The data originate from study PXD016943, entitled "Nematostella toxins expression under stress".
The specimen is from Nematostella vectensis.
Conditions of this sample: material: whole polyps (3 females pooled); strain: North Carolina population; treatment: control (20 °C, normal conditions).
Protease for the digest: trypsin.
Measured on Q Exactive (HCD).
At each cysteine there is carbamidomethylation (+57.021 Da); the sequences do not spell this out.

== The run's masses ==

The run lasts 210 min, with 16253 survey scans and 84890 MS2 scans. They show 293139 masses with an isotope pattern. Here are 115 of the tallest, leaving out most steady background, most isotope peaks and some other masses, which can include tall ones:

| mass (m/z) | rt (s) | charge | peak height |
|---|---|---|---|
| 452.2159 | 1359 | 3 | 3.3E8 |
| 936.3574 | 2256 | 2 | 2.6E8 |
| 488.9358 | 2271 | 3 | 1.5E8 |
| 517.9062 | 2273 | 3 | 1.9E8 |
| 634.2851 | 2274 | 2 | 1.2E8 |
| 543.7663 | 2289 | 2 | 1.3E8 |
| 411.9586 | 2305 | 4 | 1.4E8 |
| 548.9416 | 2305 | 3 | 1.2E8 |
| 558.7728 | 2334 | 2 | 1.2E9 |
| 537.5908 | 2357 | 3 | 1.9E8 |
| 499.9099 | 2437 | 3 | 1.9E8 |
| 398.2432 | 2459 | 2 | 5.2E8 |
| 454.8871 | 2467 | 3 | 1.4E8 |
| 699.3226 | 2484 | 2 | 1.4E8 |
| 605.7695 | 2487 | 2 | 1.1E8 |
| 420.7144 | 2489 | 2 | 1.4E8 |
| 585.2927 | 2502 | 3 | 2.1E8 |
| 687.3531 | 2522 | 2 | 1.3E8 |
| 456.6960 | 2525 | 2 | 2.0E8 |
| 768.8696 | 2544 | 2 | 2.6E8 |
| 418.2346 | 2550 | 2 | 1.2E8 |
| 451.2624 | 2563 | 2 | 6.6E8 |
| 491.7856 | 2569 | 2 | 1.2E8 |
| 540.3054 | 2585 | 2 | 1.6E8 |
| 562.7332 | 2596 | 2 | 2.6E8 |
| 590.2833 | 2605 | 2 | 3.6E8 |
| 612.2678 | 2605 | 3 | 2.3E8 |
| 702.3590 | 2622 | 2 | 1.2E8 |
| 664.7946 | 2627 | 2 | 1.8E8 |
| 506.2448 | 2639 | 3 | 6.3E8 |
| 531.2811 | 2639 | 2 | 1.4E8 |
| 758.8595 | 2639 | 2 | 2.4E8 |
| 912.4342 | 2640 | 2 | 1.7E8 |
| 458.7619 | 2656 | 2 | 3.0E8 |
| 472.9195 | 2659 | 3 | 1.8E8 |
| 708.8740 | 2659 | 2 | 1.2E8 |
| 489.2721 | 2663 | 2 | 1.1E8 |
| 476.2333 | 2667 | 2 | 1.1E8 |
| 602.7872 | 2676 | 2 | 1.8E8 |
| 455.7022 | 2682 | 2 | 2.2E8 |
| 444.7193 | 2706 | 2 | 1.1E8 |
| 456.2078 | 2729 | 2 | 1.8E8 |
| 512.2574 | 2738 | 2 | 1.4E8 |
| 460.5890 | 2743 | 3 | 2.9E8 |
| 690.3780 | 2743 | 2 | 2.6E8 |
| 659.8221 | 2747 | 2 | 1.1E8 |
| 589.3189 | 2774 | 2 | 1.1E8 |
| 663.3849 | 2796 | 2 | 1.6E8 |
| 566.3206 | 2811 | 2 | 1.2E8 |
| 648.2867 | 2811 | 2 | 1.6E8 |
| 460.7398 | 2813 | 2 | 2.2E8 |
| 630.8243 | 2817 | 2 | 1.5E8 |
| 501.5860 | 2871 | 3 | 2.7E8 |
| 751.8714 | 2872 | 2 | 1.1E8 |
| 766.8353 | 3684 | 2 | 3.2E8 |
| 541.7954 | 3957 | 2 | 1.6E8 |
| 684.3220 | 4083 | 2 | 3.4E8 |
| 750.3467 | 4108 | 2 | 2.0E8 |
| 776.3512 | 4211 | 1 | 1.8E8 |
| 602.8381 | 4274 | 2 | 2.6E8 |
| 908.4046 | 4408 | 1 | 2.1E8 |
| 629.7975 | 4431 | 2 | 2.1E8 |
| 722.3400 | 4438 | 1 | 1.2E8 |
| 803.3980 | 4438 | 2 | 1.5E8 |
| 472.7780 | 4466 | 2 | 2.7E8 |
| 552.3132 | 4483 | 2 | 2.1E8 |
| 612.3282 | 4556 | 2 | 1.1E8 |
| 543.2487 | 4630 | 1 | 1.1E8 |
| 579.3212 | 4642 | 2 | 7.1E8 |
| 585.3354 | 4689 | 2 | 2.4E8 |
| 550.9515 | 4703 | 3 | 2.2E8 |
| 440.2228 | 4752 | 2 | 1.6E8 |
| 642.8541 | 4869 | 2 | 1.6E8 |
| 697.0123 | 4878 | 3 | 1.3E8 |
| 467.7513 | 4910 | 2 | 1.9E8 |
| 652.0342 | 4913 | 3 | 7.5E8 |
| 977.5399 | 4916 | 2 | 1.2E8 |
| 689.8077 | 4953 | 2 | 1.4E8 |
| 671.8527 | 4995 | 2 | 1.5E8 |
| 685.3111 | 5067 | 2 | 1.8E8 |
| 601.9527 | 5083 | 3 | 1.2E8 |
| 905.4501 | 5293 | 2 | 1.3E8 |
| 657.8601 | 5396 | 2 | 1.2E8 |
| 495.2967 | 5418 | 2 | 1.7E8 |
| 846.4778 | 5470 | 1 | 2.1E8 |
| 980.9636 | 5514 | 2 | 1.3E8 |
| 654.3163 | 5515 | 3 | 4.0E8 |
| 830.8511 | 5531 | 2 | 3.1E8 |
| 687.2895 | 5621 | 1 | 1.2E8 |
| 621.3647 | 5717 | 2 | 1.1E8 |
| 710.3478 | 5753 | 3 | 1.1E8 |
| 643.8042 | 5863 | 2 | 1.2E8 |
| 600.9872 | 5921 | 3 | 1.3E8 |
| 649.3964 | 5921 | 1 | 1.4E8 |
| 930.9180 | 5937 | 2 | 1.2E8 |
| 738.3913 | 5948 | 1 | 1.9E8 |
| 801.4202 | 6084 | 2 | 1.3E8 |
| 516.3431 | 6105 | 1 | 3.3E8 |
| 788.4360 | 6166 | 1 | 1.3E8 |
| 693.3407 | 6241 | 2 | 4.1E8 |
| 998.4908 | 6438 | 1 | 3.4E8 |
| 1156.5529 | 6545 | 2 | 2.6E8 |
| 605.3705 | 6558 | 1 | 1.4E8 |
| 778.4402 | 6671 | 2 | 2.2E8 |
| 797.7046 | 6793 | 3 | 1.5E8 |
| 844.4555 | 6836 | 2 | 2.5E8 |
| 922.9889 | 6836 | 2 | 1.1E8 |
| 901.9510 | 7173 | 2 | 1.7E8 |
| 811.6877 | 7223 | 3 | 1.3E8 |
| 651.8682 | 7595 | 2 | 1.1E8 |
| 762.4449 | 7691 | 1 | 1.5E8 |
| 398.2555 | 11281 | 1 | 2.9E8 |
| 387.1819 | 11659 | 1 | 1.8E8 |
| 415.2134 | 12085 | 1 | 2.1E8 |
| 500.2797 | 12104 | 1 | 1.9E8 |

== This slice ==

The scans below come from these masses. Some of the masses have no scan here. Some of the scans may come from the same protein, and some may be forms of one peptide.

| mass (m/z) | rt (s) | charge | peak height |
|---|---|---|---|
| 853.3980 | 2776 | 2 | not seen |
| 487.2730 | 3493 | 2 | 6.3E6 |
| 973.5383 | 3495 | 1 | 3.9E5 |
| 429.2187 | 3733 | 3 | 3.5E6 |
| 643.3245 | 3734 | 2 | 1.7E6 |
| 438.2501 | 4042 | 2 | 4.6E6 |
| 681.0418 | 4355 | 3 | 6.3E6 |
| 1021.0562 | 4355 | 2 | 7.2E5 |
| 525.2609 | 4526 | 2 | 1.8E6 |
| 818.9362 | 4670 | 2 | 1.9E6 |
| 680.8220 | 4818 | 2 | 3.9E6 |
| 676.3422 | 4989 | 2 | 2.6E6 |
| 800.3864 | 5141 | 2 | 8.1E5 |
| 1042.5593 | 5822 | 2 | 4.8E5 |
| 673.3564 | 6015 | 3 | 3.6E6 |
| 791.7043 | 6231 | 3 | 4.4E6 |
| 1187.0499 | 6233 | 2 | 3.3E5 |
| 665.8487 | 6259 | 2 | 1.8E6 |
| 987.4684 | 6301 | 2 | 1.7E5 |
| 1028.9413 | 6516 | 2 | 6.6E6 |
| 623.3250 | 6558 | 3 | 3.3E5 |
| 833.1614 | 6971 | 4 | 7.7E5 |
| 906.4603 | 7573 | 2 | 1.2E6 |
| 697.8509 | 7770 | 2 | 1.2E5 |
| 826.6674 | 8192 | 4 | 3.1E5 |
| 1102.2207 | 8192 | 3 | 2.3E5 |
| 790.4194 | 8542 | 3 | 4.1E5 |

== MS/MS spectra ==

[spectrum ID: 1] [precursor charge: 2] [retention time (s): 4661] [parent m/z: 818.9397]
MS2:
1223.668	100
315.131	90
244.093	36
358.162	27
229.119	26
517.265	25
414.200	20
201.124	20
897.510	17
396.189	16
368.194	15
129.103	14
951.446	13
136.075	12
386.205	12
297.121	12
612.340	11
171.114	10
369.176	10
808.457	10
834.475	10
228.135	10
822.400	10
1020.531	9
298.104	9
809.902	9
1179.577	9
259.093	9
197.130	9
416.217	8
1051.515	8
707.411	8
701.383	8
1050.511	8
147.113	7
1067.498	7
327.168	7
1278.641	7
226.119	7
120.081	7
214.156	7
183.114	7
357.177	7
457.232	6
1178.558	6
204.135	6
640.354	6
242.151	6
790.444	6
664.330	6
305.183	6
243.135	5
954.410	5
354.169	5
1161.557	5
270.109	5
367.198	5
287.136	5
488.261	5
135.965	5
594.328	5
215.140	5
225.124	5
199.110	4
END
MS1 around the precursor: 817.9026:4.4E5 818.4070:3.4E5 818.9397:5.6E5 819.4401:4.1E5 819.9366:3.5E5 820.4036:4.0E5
First choice: QDAVPGATPVAITPDGK (high, 99%)
Explained peaks:
1223.668  y13
315.131  b3
244.093  b2
517.265  y5
414.200  b4
897.510  y9
396.189  b4-H2O
129.103  y1-H2O
386.205  a4
297.121  b3-H2O
612.340  y13²⁺
171.114  internal AV
298.104  b3-NH3
197.130  internal VP
416.217  y4
701.383  y7
147.113  y1
327.168  internal PGAT
226.119  internal PGA
204.135  y2
270.109  internal PDG
287.136  a3
215.140  internal IT
199.110  internal TP

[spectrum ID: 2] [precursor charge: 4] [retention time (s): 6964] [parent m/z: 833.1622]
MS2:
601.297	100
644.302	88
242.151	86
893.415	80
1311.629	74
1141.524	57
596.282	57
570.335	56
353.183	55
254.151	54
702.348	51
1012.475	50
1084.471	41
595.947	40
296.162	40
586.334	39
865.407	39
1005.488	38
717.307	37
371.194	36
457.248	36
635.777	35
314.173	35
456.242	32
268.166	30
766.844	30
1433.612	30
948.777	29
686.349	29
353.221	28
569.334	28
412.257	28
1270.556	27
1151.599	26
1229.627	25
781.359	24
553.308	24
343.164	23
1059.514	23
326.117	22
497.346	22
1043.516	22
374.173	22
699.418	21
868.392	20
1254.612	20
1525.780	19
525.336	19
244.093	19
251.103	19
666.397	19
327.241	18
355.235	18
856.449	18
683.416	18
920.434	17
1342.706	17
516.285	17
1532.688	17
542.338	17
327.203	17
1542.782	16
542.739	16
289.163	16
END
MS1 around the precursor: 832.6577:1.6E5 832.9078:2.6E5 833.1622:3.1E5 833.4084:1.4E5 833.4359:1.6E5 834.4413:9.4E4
First choice: EAIGLSEVRVDPFEPGVVYWSESHPEEGGR at M+2 (fairly high, 90%)
Explained peaks:
644.302  y6
242.151  internal AIG
893.415  y16²⁺
596.282  y16³⁺ 13C
353.183  b4-H2O
254.151  internal PGV
1084.471  y10
595.947  y16³⁺
296.162  b3-H2O
1005.488  y27³⁺
717.307  y12²⁺
371.194  b4
635.777  y11²⁺
314.173  b3
766.844  y13²⁺
1433.612  y12
948.777  y25³⁺
353.221  internal PGVV
1270.556  y11
1151.599  b11-H2O
781.359  y7
374.173  internal PFE
868.392  y8
244.093  internal EGG
355.235  internal AIGL
516.285  internal PGVVY
1532.688  y13
1542.782  b14
542.739  y10²⁺
289.163  y3

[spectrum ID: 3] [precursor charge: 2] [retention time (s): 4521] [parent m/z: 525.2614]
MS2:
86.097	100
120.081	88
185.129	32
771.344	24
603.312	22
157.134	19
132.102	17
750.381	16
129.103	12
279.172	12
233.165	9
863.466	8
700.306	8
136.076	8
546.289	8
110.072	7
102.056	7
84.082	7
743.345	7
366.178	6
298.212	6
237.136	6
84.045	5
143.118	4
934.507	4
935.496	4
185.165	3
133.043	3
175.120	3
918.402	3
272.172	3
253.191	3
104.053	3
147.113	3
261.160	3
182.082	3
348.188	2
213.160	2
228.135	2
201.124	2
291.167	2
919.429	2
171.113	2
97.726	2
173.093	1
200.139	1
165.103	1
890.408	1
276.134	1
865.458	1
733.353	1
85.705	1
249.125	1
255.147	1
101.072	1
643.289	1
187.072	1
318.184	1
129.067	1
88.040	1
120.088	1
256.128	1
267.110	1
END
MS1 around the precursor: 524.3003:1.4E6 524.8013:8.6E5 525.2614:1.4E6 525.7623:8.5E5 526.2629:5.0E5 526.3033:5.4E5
First choice: VHEYGGGAFL (high, 99%)
Explained peaks:
86.097  L/I immonium
120.081  F immonium
771.344  b8
132.102  y1
279.172  y2
700.306  b7
136.076  Y immonium
110.072  H immonium
102.056  E immonium
743.345  a8
366.178  b3
237.136  b2
84.045  E-H2O immonium
918.402  b9
261.160  y2-H2O
276.134  internal GAF
101.072  internal GA-CO
643.289  b6
129.067  internal GA
267.110  internal HE

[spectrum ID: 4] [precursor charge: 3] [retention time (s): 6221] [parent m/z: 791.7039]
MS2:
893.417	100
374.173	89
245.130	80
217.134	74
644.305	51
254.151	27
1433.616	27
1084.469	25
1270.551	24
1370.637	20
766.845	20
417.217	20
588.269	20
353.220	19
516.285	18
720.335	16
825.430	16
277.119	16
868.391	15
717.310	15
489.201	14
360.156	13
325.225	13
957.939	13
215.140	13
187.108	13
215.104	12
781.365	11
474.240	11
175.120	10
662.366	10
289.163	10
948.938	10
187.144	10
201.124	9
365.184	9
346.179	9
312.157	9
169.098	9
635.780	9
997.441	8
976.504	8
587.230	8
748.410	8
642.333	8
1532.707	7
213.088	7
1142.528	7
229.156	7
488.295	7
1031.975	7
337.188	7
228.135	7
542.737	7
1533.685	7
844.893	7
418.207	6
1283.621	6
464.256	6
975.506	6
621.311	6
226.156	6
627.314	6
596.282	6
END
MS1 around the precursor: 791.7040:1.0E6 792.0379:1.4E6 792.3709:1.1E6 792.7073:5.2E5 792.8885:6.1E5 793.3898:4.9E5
First choice: VDPFEPGVVYWSESHPEEGGR (high, 99%)
Explained peaks:
893.417  y16²⁺
374.173  internal PFE
644.305  y6
254.151  internal PGV
1433.616  y12
1084.469  y10
1270.551  y11
766.845  y13²⁺
588.269  b5
353.220  internal PGVV
516.285  internal PGVVY
720.335  y19³⁺
868.391  y8
717.310  y12²⁺
489.201  internal DPFE
360.156  internal DPF
957.939  y17²⁺
187.108  a2
215.104  b2
781.365  y7
175.120  y1
289.163  y3
948.938  y17-H2O²⁺
312.157  b3
635.780  y11²⁺
997.441  y9
542.737  y10²⁺
844.893  y15²⁺
418.207  y4
627.314  internal PFEPGV

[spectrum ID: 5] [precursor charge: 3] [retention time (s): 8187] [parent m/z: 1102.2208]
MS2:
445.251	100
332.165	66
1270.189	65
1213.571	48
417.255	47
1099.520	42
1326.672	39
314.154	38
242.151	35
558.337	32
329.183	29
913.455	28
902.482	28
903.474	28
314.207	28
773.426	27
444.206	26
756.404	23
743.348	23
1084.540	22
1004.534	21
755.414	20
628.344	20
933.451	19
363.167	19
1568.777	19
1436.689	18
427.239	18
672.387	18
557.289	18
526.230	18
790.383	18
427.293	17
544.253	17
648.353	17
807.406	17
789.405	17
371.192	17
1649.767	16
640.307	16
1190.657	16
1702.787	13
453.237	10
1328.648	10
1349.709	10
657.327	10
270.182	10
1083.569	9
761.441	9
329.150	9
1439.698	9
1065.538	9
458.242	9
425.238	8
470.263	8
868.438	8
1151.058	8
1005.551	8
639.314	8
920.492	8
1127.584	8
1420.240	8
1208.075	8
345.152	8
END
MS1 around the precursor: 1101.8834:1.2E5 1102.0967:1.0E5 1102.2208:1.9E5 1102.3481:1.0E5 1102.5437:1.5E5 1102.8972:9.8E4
First choice: MKGIAFIQDPDGYWIEILNGEGIADICHK at M+1 (fairly high, 90%)
Explained peaks:
445.251  b8²⁺
1213.571  y11
1099.520  y10
1326.672  y12
242.151  internal GIA
913.455  y8
444.206  y3
743.348  y6
1084.540  b10-NH3
1004.534  b9
363.167  y6-H2O²⁺
1568.777  y14
1436.689  b13
557.289  y4
648.353  b6
371.192  internal EGIA
1328.648  y23²⁺
1083.569  b10-H2O
761.441  b7
470.263  internal EILN
868.438  b15²⁺
1208.075  y21²⁺

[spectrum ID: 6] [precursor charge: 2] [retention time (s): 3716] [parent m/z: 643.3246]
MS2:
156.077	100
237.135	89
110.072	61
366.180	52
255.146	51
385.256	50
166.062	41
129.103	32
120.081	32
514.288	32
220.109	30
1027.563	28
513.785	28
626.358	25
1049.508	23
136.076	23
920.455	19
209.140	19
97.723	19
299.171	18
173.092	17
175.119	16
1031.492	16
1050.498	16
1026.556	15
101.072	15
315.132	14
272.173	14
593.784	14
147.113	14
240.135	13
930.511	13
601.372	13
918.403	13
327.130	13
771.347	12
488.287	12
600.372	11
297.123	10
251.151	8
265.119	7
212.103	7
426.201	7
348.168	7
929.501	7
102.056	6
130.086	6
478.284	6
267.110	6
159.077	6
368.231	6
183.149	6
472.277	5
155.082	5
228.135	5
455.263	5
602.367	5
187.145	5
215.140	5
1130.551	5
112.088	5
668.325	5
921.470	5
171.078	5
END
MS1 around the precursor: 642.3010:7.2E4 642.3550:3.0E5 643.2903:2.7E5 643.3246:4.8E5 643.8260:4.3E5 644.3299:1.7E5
Compared with scan 3, this peptide measures about 236.13 Da heavier. The peaks in common include that scan's b2, b3, b8 and b9. Shifted by that mass: scan 3's y1 to 368.231 (y3 here).
First choice: VHEYGGGAFLVH (high, 99%)
Explained peaks:
156.077  y1
237.135  b2
110.072  H immonium
366.180  b3
255.146  y2
120.081  F immonium
1049.508  y10
136.076  Y immonium
920.455  y9
209.140  a2
1031.492  b10
593.784  y11²⁺
918.403  b9
771.347  b8
348.168  b3-H2O
102.056  E immonium
267.110  internal HE
368.231  y3
1130.551  b11

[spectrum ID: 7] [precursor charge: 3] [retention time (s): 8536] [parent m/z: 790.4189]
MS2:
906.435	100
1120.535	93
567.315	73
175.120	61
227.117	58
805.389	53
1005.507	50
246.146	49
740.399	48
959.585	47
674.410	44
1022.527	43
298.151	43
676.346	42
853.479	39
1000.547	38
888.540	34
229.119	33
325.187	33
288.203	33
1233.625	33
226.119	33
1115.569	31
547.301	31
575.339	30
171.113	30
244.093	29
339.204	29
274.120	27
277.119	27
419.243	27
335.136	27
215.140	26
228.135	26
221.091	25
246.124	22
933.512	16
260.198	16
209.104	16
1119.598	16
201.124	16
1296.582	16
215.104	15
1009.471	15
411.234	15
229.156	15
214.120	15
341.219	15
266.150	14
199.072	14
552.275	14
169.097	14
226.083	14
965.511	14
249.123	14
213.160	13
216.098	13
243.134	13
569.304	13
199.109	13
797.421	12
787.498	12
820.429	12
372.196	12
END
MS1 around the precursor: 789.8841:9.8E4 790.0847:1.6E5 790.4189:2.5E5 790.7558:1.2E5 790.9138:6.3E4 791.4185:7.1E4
First choice: EDHGVLETGASEALATIVSIDLK at M+1 (fairly high, 90%)
Explained peaks:
959.585  y9
674.410  y6
888.540  y8
575.339  y5
260.198  y2
1296.582  b13
1009.471  b10
787.498  y7

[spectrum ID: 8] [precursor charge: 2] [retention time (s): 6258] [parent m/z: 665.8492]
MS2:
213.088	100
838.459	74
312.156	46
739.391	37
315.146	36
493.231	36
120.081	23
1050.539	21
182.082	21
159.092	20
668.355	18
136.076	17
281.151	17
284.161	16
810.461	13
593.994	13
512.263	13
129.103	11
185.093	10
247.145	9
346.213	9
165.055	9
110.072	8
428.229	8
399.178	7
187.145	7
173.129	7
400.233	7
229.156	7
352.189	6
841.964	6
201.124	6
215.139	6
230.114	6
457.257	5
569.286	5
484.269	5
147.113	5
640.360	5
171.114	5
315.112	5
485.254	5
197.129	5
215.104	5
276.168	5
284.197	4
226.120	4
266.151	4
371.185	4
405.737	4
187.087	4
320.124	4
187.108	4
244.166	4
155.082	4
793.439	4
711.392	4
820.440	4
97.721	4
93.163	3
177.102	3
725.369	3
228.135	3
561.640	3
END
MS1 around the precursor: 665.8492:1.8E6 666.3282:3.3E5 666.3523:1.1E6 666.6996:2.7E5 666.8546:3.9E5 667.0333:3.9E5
First choice: GFGHIGVAVPDVY (high, 99%)
Explained peaks:
838.459  b9
312.156  internal VPD
739.391  b8
493.231  y4
120.081  F immonium
1050.539  b11
182.082  y1
668.355  b7
136.076  Y immonium
281.151  y2
810.461  a9
512.263  b5
110.072  H immonium
399.178  b4
569.286  b6
484.269  a5
640.360  a7
371.185  a4
187.087  b2-H2O
711.392  a8
177.102  a2
228.135  internal GVA

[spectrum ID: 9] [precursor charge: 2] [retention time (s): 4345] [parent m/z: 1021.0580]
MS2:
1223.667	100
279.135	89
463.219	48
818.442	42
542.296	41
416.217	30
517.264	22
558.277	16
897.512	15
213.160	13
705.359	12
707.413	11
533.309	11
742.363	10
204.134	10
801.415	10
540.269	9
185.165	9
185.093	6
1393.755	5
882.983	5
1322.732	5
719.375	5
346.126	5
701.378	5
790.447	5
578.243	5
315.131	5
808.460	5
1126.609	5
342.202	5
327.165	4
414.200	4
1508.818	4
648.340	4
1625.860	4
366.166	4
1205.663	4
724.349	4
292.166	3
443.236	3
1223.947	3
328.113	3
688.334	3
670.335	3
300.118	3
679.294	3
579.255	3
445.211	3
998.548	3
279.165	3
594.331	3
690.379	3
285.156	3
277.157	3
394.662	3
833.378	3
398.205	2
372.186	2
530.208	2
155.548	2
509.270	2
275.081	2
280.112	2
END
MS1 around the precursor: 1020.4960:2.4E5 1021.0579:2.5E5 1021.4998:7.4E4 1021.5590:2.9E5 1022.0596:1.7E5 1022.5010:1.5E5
Relative to scan 1, this peptide measures about 404.24 Da heavier. The peaks in common include that scan's y2, y4, y5, y7, y9 and y13. Moved by the same mass: scan 1's b2 to 648.340 (b5 here), b3 to 719.375 (b6 here), b4 to 818.442 (b7 here).
First choice: IYKQDAVPGATPVAITPDGK (high, 99%)
Explained peaks:
1223.667  y13
818.442  b7
416.217  y4
517.264  y5
897.512  y9
533.309  b4
204.134  y2
801.415  b7-NH3
1393.755  y15
882.983  y18²⁺
1322.732  y14
719.375  b6
701.378  y7
790.447  a7
315.131  internal QDA
1126.609  y12
327.165  internal PGAT
414.200  internal QDAV
1508.818  y16
648.340  b5
1625.860  b16
1205.663  y13-H2O
292.166  internal YK
998.548  y10
277.157  b2
398.205  y4-H2O
372.186  internal KQD

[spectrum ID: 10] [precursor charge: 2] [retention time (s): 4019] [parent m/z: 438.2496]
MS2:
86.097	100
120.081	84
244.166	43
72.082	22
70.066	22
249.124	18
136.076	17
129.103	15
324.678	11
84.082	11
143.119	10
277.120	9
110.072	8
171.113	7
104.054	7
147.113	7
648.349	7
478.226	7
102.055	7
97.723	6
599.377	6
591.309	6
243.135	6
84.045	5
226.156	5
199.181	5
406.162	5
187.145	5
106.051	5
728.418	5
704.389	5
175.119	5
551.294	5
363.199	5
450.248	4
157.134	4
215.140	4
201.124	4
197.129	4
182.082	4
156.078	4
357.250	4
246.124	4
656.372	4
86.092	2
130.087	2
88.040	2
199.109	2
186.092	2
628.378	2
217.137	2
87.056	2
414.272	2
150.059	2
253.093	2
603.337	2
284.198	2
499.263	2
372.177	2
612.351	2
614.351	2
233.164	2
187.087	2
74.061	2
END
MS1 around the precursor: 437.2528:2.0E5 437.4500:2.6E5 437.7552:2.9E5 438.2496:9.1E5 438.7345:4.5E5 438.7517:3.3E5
First choice: FEEIIPK (fairly high, 85%) / FEEILPK (very low, 15%)
Explained peaks, assuming the first:
86.097  L/I immonium
120.081  F immonium
244.166  y2
70.066  P immonium
249.124  a2
129.103  y1-H2O
84.082  K-NH3 immonium
277.120  b2
147.113  y1
102.055  E immonium
599.377  y5
243.135  internal EI
84.045  E-H2O immonium
226.156  y2-H2O
406.162  b3
728.418  y6
215.140  internal EI-CO
357.250  y3
130.087  y1-NH3
372.177  internal EEI

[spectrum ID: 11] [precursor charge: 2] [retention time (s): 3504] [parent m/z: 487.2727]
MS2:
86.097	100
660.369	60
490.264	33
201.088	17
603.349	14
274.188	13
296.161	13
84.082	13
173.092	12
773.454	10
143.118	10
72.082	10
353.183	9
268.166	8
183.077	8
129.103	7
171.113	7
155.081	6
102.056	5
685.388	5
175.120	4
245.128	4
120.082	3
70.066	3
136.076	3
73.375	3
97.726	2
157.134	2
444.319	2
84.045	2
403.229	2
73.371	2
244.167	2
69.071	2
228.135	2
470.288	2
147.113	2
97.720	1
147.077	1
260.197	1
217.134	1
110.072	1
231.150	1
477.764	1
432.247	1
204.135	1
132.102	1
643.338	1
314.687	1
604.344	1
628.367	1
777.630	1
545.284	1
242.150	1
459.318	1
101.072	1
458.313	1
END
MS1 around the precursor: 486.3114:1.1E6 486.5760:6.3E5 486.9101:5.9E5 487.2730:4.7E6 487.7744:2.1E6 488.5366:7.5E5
First choice: EAIGLSEVR (high, 99%)
Explained peaks:
86.097  L/I immonium
660.369  y6
490.264  y4
201.088  b2
603.349  y5
274.188  y2
296.161  b3-H2O
173.092  a2
773.454  y7
143.118  internal IG-CO
72.082  V immonium
353.183  b4-H2O
183.077  b2-H2O
171.113  internal IG
102.056  a1
175.120  y1
84.045  E-H2O immonium
403.229  y3
643.338  y6-NH3
242.150  internal AIG

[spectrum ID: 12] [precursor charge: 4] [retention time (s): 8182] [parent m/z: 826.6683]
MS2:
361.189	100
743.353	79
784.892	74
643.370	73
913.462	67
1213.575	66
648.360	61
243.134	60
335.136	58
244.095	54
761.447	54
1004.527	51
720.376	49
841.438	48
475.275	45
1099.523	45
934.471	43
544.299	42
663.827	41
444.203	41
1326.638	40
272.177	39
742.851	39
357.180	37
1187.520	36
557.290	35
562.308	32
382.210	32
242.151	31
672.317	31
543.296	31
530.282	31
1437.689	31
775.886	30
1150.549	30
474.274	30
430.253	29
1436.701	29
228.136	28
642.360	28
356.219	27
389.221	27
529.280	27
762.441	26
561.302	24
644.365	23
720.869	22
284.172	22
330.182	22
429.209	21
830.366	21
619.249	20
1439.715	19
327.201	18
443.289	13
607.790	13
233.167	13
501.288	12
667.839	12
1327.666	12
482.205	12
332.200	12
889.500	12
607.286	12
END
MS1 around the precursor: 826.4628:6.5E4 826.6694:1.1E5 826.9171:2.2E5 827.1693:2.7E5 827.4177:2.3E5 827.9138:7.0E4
First choice: MKGIAFIQDPDGYWIEILNGEGIADICHK (high, 99%)
Explained peaks:
743.353  y6
784.892  y14²⁺
913.462  y8
1213.575  y11
648.360  b6
243.134  internal IE
244.095  internal QD
761.447  b7
1004.527  b9
720.376  y13²⁺
841.438  y15²⁺
1099.523  y10
934.471  y16²⁺
663.827  y12²⁺
444.203  y3
1326.638  y12
357.180  internal IQD
557.290  y4
242.151  internal IQ
672.317  y5
1437.689  y25²⁺
775.886  y14-H2O²⁺
1150.549  y20²⁺
430.253  b4
1436.701  b13
228.136  internal LN
356.219  internal IEI
389.221  internal FIQ
284.172  y2
619.249  internal PDGYW
1439.715  y13
607.790  y11²⁺ 13C
501.288  b5
332.200  internal IAF
889.500  b8
607.286  y11²⁺

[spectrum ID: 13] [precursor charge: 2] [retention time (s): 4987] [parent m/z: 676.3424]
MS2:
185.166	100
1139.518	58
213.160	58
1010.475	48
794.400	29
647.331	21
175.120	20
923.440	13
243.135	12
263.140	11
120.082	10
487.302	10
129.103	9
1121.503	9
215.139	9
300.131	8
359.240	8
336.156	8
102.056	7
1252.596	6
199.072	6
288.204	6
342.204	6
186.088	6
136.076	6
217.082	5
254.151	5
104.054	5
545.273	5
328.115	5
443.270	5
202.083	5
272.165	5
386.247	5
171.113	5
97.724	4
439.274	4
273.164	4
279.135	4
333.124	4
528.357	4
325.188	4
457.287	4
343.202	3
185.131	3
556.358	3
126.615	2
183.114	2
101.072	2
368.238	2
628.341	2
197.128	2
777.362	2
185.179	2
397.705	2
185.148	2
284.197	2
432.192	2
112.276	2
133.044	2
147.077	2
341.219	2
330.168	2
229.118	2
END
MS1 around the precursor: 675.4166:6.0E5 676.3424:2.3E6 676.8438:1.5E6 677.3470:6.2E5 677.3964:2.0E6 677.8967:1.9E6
First choice: VLESEFCQAIR (high, 99%)
Explained peaks:
185.166  a2
1139.518  y9
213.160  b2
1010.475  y8
794.400  y6
647.331  y5
175.120  y1
923.440  y7
243.135  internal LE
120.082  F immonium
487.302  y4
1121.503  y9-H2O
215.139  internal LE-CO
359.240  y3
102.056  E immonium
1252.596  y10
199.072  internal ES-H2O
288.204  y2
342.204  b3
217.082  internal ES
185.131  internal AI
101.072  Q immonium
397.705  y6²⁺
133.044  C(cam) immonium
330.168  internal LES

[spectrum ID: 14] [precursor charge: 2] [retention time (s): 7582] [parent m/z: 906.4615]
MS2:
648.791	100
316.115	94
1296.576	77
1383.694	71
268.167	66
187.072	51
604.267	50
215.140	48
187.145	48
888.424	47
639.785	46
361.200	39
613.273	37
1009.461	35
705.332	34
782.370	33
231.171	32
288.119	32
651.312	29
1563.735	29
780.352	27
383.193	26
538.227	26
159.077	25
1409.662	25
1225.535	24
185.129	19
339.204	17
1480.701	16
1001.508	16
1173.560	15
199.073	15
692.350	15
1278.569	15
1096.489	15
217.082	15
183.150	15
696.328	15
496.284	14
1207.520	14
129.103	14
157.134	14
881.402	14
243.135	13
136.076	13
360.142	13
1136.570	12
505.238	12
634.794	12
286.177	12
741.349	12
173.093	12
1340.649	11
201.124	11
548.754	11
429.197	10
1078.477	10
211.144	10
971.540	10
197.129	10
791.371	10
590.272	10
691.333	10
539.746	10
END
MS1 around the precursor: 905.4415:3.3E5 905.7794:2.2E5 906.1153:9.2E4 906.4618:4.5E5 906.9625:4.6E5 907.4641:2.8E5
First choice: EDHGVLETGASEALATIV (high, 99%)
Explained peaks:
648.791  b13²⁺
1296.576  b13
268.167  internal LAT-H2O
604.267  b12-H2O²⁺
215.140  internal TI
187.145  internal TI-CO
639.785  b13-H2O²⁺
613.273  b12²⁺
1009.461  b10
705.332  b14²⁺
782.370  b16-H2O²⁺
231.171  y2
288.119  internal ETG
651.312  b6
1563.735  b16-H2O
780.352  b7
538.227  b5
159.077  internal TG
1409.662  b14
1225.535  b12
185.129  internal AL
1480.701  b15
1278.569  b13-H2O
1096.489  b11
217.082  a2
696.328  b14-H2O²⁺
1207.520  b12-H2O
157.134  internal AL-CO
881.402  b8
243.135  internal LE
505.238  b10²⁺
286.177  internal LAT
173.093  internal AT
548.754  b11²⁺
1078.477  b11-H2O
197.129  internal TI-H2O
791.371  b16²⁺
539.746  b11-H2O²⁺

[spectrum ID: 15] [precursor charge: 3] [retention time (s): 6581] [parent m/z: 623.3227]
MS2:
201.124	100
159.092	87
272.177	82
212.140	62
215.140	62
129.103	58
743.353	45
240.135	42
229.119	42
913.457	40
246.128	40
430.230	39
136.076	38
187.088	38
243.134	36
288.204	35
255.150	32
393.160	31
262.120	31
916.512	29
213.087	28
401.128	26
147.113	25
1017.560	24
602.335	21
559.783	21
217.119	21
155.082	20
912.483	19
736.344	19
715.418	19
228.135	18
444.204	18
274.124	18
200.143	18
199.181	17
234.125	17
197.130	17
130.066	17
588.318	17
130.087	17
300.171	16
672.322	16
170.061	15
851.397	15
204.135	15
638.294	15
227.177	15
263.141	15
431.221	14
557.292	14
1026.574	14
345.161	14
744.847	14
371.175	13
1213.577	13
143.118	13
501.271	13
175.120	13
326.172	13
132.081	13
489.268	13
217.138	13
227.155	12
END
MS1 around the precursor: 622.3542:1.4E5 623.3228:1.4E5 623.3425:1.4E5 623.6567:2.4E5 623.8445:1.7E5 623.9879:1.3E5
Relative to scan 12, the neutral mass is about 1435.70 Da lighter. Shared peaks include scan 12's y3, y4, y5, y6, y8 and y11.
First choice: WIEILNGEGIADICHK (high, 99%)
Explained peaks:
159.092  W immonium
272.177  a2
129.103  y1-H2O
743.353  y6
913.457  y8
147.113  y1
444.204  y3
130.087  y1-NH3
300.171  b2
672.322  y5
557.292  y4
1213.577  y11

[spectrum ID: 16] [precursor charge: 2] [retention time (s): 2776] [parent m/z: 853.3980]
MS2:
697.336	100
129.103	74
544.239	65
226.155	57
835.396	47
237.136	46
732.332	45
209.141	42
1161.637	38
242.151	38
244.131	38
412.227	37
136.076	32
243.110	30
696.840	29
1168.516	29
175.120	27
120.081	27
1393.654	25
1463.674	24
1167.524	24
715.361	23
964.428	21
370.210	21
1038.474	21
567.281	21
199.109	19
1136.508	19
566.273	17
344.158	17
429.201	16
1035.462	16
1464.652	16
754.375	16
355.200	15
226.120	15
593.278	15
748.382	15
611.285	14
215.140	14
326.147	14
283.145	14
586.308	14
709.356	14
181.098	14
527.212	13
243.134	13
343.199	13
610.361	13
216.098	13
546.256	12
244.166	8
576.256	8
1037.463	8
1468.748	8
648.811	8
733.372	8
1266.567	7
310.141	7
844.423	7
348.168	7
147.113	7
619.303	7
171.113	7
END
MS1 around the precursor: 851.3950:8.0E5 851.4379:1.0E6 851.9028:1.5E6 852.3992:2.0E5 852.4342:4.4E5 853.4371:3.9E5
First choice: IEPTETAETDDVTER (fairly high, 90%)
Explained peaks:
732.332  y13²⁺
175.120  y1
964.428  y8
1136.508  y10
1035.462  y9
215.140  a2
243.134  b2
619.303  y5

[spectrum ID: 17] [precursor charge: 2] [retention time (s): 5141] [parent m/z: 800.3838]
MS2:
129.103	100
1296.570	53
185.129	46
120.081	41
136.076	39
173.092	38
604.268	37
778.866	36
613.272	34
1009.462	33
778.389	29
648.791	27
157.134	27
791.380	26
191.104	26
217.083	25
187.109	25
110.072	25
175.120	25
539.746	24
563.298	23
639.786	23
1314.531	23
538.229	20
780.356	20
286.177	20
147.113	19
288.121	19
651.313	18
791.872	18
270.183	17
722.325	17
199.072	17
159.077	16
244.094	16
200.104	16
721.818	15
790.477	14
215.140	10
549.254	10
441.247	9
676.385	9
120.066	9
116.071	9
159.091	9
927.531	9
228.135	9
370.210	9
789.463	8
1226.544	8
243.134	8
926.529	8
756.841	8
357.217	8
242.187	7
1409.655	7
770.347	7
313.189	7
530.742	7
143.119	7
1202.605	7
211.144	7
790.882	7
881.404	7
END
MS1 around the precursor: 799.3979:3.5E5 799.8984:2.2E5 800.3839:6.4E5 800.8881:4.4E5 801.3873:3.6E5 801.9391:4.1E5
Relative to scan 14, the neutral mass is about 212.16 Da lighter. Recurring here: that scan's b6, b7, b8, b10, b12²⁺, b13, b13²⁺ and b14.
First choice: EDHGVLETGASEALAT (high, 98%)
Explained peaks:
1296.570  b13
173.092  y2-H2O
604.268  b12-H2O²⁺
613.272  b12²⁺
1009.462  b10
648.791  b13²⁺
791.380  prec-H2O²⁺
191.104  y2
217.083  a2
110.072  H immonium
539.746  b11-H2O²⁺
639.786  b13-H2O²⁺
538.229  b5
780.356  b7
286.177  y3-H2O
288.121  internal ETG
651.313  b6
791.872  prec-NH3²⁺
270.183  internal GVL
120.066  y1
357.217  y4-H2O
1409.655  b14
881.404  b8

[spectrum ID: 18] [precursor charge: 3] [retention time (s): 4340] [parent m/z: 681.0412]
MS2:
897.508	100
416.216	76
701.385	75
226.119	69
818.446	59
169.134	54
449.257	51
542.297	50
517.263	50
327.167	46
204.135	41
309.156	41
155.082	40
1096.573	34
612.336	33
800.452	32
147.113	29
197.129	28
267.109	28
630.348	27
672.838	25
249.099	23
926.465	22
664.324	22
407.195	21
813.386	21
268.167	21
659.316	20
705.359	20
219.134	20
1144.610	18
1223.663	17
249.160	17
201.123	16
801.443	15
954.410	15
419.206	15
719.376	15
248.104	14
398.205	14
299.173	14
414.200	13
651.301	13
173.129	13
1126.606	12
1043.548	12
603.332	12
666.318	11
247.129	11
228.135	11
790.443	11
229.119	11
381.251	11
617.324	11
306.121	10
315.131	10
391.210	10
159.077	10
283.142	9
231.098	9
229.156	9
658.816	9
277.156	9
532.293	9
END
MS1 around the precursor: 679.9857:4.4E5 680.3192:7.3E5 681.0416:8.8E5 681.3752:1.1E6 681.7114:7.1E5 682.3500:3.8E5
The same neutral mass as scan 9, in a different charge state and at about the same time. The peaks in common include scan 9's b7, y2, y4, y5, y7, y9, y12 and y13.
First choice: IYKQDAVPGATPVAITPDGK (high, 99%)
Explained peaks:
897.508  y9
416.216  y4
701.385  y7
226.119  internal PGA
818.446  b7
169.134  internal VP-CO
449.257  y9²⁺
517.263  y5
327.167  internal PGAT
204.135  y2
155.082  internal PG
612.336  y13²⁺
800.452  y8
147.113  y1
197.129  internal VP
630.348  y6
268.167  internal AVP
1144.610  b11
1223.663  y13
249.160  a2
719.376  b6
398.205  y4-H2O
414.200  internal QDAV
1126.606  y12
1043.548  b10
603.332  y13-H2O²⁺
790.443  a7
381.251  internal PVAI
315.131  internal QDA
277.156  b2

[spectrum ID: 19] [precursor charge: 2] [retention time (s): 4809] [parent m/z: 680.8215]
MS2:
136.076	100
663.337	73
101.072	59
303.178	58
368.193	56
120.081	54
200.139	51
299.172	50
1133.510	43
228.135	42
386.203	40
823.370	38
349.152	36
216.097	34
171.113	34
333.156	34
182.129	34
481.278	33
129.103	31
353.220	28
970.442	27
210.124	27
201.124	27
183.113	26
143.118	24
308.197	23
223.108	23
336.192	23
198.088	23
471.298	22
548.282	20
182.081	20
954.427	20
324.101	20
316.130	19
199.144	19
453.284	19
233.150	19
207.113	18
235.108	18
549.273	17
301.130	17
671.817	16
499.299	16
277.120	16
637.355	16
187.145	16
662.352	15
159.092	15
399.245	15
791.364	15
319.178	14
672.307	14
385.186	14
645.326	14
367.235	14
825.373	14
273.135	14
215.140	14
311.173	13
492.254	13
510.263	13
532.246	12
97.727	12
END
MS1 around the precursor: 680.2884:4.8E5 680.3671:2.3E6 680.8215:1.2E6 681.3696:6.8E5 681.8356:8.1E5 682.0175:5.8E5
First choice: QVYFSNFGDQR (fairly high, 90%)
Explained peaks:
136.076  Y immonium
101.072  a1
303.178  y2
120.081  F immonium
200.139  a2
1133.510  y9
228.135  b2
823.370  y7
349.152  internal FSN
970.442  y8
210.124  b2-H2O
671.817  prec-H2O²⁺
672.307  prec-NH3²⁺

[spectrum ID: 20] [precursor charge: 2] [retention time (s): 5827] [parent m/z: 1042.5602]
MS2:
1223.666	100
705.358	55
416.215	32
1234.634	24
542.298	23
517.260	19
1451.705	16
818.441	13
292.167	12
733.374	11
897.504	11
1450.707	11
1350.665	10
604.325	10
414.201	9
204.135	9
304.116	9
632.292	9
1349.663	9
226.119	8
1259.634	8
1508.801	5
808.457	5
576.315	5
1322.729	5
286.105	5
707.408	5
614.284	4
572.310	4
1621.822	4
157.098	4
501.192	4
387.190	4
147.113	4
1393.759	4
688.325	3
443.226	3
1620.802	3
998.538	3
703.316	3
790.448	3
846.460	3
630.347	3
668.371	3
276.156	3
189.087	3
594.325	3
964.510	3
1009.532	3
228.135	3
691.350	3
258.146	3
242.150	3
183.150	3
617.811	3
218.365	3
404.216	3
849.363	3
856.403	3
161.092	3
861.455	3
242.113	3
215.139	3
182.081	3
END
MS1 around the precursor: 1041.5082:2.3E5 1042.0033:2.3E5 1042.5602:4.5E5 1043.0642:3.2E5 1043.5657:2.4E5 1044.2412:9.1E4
Compared with scan 18, the neutral mass is about 43.00 Da heavier. Shared peaks include that scan's y1, y2, y4, y5, y6, y9 and y13. Moved by the same mass: that scan's b7 to 861.455.
First choice: [+43.0058]-IYKQDAVPGATPVAITPDGK (fairly high, 90%)
Explained peaks:
1223.666  y13
416.215  y4
517.260  y5
292.167  a2
897.504  y9
414.201  internal QDAV
204.135  y2
226.119  internal PGA
1508.801  y16
576.315  b4
1322.729  y14
157.098  b1
147.113  y1
1393.759  y15
443.226  internal KQDA
630.347  y6
964.510  y19²⁺
691.350  b5
861.455  b7
215.139  internal IT

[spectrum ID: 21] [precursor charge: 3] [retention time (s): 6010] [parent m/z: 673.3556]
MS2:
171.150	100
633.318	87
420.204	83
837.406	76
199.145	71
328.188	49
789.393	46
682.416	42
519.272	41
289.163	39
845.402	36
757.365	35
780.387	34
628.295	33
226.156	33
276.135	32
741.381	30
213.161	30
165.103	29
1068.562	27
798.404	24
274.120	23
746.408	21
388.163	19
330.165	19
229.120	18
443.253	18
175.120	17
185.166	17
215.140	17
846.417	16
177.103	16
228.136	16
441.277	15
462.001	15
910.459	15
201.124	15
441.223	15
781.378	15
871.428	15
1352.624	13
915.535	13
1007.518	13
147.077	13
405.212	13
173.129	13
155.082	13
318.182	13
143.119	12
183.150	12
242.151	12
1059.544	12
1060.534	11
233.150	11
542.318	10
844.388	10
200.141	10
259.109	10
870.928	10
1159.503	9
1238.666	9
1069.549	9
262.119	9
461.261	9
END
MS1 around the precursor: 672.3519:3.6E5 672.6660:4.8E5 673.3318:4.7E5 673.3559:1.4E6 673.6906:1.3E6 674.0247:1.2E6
First choice: VVELPKTDEGLGFNVMGGR (high, 99%)
Explained peaks:
171.150  a2
633.318  y6
420.204  y4
837.406  y8
199.145  b2
328.188  b3
789.393  y15²⁺
519.272  y5
289.163  y3
780.387  y7
628.295  internal PKTDEG
226.156  internal PK
741.381  b14-H2O²⁺
1068.562  b10
229.120  internal VE
175.120  y1
228.136  internal GLG
441.277  b4
910.459  y17²⁺
201.124  internal VE-CO
1352.624  y13
1007.518  y10
318.182  internal LGF
1238.666  b12
262.119  internal FN

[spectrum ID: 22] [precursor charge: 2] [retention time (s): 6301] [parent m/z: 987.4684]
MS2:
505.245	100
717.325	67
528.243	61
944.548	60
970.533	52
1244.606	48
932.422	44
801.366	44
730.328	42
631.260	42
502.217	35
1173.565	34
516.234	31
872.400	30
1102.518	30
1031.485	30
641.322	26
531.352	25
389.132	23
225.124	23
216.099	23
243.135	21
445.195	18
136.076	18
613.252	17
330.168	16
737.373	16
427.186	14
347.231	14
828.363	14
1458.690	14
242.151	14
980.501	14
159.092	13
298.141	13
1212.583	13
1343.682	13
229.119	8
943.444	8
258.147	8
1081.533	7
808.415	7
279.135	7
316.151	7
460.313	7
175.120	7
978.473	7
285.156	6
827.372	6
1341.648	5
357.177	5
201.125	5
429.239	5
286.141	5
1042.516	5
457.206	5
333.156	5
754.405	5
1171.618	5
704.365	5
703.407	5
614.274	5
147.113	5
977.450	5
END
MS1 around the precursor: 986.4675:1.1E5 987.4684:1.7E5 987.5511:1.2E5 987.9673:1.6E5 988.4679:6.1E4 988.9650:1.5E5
First choice: [+42.0106]-SLSDADVAAAVSQPDPCTK (high, 99%)
Explained peaks:
505.245  y4
717.325  y6
1244.606  y12
932.422  y8
801.366  b8
730.328  b7
631.260  b6
1173.565  y11
516.234  b5
872.400  b9
1102.518  y10
1031.485  y9
389.132  internal SDAD
225.124  b2-H2O
216.099  internal SQ
243.135  b2
445.195  b4
613.252  b6-H2O
330.168  b3
427.186  b4-H2O
828.363  y7-NH3
1458.690  y14
242.151  internal VAA
298.141  internal LSD-H2O
1343.682  y13
943.444  b10
258.147  internal AVS
316.151  internal LSD
978.473  prec-H2O²⁺
827.372  y7-H2O
357.177  internal ADVA
201.125  internal LS
286.141  internal ADV
1042.516  b11
147.113  y1

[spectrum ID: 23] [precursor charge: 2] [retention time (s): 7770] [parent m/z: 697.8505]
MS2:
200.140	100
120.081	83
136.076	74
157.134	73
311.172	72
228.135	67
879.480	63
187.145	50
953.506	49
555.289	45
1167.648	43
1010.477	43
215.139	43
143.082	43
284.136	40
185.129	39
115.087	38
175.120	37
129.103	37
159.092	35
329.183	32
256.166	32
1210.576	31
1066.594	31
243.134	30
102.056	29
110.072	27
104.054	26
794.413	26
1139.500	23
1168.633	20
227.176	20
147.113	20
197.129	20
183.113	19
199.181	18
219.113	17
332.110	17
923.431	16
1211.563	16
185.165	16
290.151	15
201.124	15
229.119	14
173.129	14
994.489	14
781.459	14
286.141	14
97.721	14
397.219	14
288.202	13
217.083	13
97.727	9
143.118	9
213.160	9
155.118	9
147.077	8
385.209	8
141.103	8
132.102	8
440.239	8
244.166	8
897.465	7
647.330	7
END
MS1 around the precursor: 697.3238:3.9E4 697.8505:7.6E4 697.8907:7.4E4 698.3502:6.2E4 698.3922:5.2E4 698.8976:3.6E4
Relative to scan 13, this peptide measures about 43.02 Da heavier. Shared peaks include scan 13's y1, y2, y5, y6, y7, y8 and y9.
First choice: [+43.0058]-VLESEFCQAIR (fairly high, 90%)
Explained peaks:
120.081  F immonium
1010.477  y8
143.082  b1
115.087  a1
175.120  y1
256.166  b2
102.056  E immonium
794.413  y6
1139.500  y9
923.431  y7
288.202  y2
385.209  b3
647.330  y5

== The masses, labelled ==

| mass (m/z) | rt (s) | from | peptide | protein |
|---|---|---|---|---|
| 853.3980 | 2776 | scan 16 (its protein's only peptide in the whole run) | IEPTETAETDDVTER | Uncharacterized protein (A7S2K7) (rests on one peptide) |
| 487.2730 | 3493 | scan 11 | EAIGLSEVR | Peptidase S9 prolyl oligopeptidase catalytic domain-containing protein (A7RWV1) |
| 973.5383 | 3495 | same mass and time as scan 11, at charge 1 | EAIGLSEVR | Peptidase S9 prolyl oligopeptidase catalytic domain-containing protein (A7RWV1) |
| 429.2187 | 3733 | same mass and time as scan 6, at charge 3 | VHEYGGGAFLVH | Peptidase S9 prolyl oligopeptidase catalytic domain-containing protein (A7RWV1) |
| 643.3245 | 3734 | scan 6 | VHEYGGGAFLVH | Peptidase S9 prolyl oligopeptidase catalytic domain-containing protein (A7RWV1) |
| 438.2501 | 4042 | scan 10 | FEEIIPK | Peptidase S9 prolyl oligopeptidase catalytic domain-containing protein (A7RWV1) |
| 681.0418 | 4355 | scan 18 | IYKQDAVPGATPVAITPDGK | Peptidase S9 prolyl oligopeptidase catalytic domain-containing protein (A7RWV1) |
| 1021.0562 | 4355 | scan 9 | IYKQDAVPGATPVAITPDGK | Peptidase S9 prolyl oligopeptidase catalytic domain-containing protein (A7RWV1) |
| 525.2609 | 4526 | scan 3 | VHEYGGGAFL | Peptidase S9 prolyl oligopeptidase catalytic domain-containing protein (A7RWV1) |
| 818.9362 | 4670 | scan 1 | QDAVPGATPVAITPDGK | Peptidase S9 prolyl oligopeptidase catalytic domain-containing protein (A7RWV1) |
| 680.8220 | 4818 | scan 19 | QVYFSNFGDQR | Peptidase S9 prolyl oligopeptidase catalytic domain-containing protein (A7RWV1) |
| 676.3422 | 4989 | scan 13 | VLESEFCQAIR | Protein lin-7 homolog (A7RLN6) |
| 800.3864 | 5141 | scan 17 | EDHGVLETGASEALAT | Peptidase S9 prolyl oligopeptidase catalytic domain-containing protein (A7RWV1) |
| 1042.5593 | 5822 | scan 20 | [+43.0058]-IYKQDAVPGATPVAITPDGK | Peptidase S9 prolyl oligopeptidase catalytic domain-containing protein (A7RWV1) |
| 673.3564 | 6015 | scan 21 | VVELPKTDEGLGFNVMGGR | Protein lin-7 homolog (A7RLN6) |
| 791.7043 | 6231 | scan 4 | VDPFEPGVVYWSESHPEEGGR | Peptidase S9 prolyl oligopeptidase catalytic domain-containing protein (A7RWV1) |
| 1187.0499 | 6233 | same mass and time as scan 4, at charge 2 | VDPFEPGVVYWSESHPEEGGR | Peptidase S9 prolyl oligopeptidase catalytic domain-containing protein (A7RWV1) |
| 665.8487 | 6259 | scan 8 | GFGHIGVAVPDVY | lactoylglutathione lyase (A7S7N5) |
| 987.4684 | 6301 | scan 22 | [+42.0106]-SLSDADVAAAVSQPDPCTK | lactoylglutathione lyase (A7S7N5) |
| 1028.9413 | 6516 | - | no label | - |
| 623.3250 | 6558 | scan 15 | WIEILNGEGIADICHK | lactoylglutathione lyase (A7S7N5) |
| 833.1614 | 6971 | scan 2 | EAIGLSEVRVDPFEPGVVYWSESHPEEGGR at M+2 | Peptidase S9 prolyl oligopeptidase catalytic domain-containing protein (A7RWV1) |
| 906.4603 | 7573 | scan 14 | EDHGVLETGASEALATIV | Peptidase S9 prolyl oligopeptidase catalytic domain-containing protein (A7RWV1) |
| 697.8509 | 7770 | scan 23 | [+43.0058]-VLESEFCQAIR | Protein lin-7 homolog (A7RLN6) |
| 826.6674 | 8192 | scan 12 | MKGIAFIQDPDGYWIEILNGEGIADICHK | lactoylglutathione lyase (A7S7N5) |
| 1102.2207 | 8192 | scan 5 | MKGIAFIQDPDGYWIEILNGEGIADICHK at M+1 | lactoylglutathione lyase (A7S7N5) |
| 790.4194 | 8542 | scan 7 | EDHGVLETGASEALATIVSIDLK at M+1 | Peptidase S9 prolyl oligopeptidase catalytic domain-containing protein (A7RWV1) |

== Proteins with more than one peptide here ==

- Scans 1, 2, 3, 4, 6, 7, 9, 10, 11, 14, 17, 18, 19 and 20: 12 peptides of Peptidase S9 prolyl oligopeptidase catalytic domain-containing protein (NEMVEDRAFT_v1g163628, A7RWV1). These scans cover residues 26-55, 68-74, 82-93, 96-126 and 147-169 of its 656 residues.
- Scans 5, 8, 12, 15 and 22: 4 peptides of lactoylglutathione lyase (NEMVEDRAFT_v1g236995, A7S7N5). These scans cover residues 2-20, 116-128 and 150-178 of its 178 residues.
- Scans 13, 21 and 23: 2 peptides of Protein lin-7 homolog (NEMVEDRAFT_v1g198917, A7RLN6). These scans cover residues 40-50 and 92-110 of its 193 residues.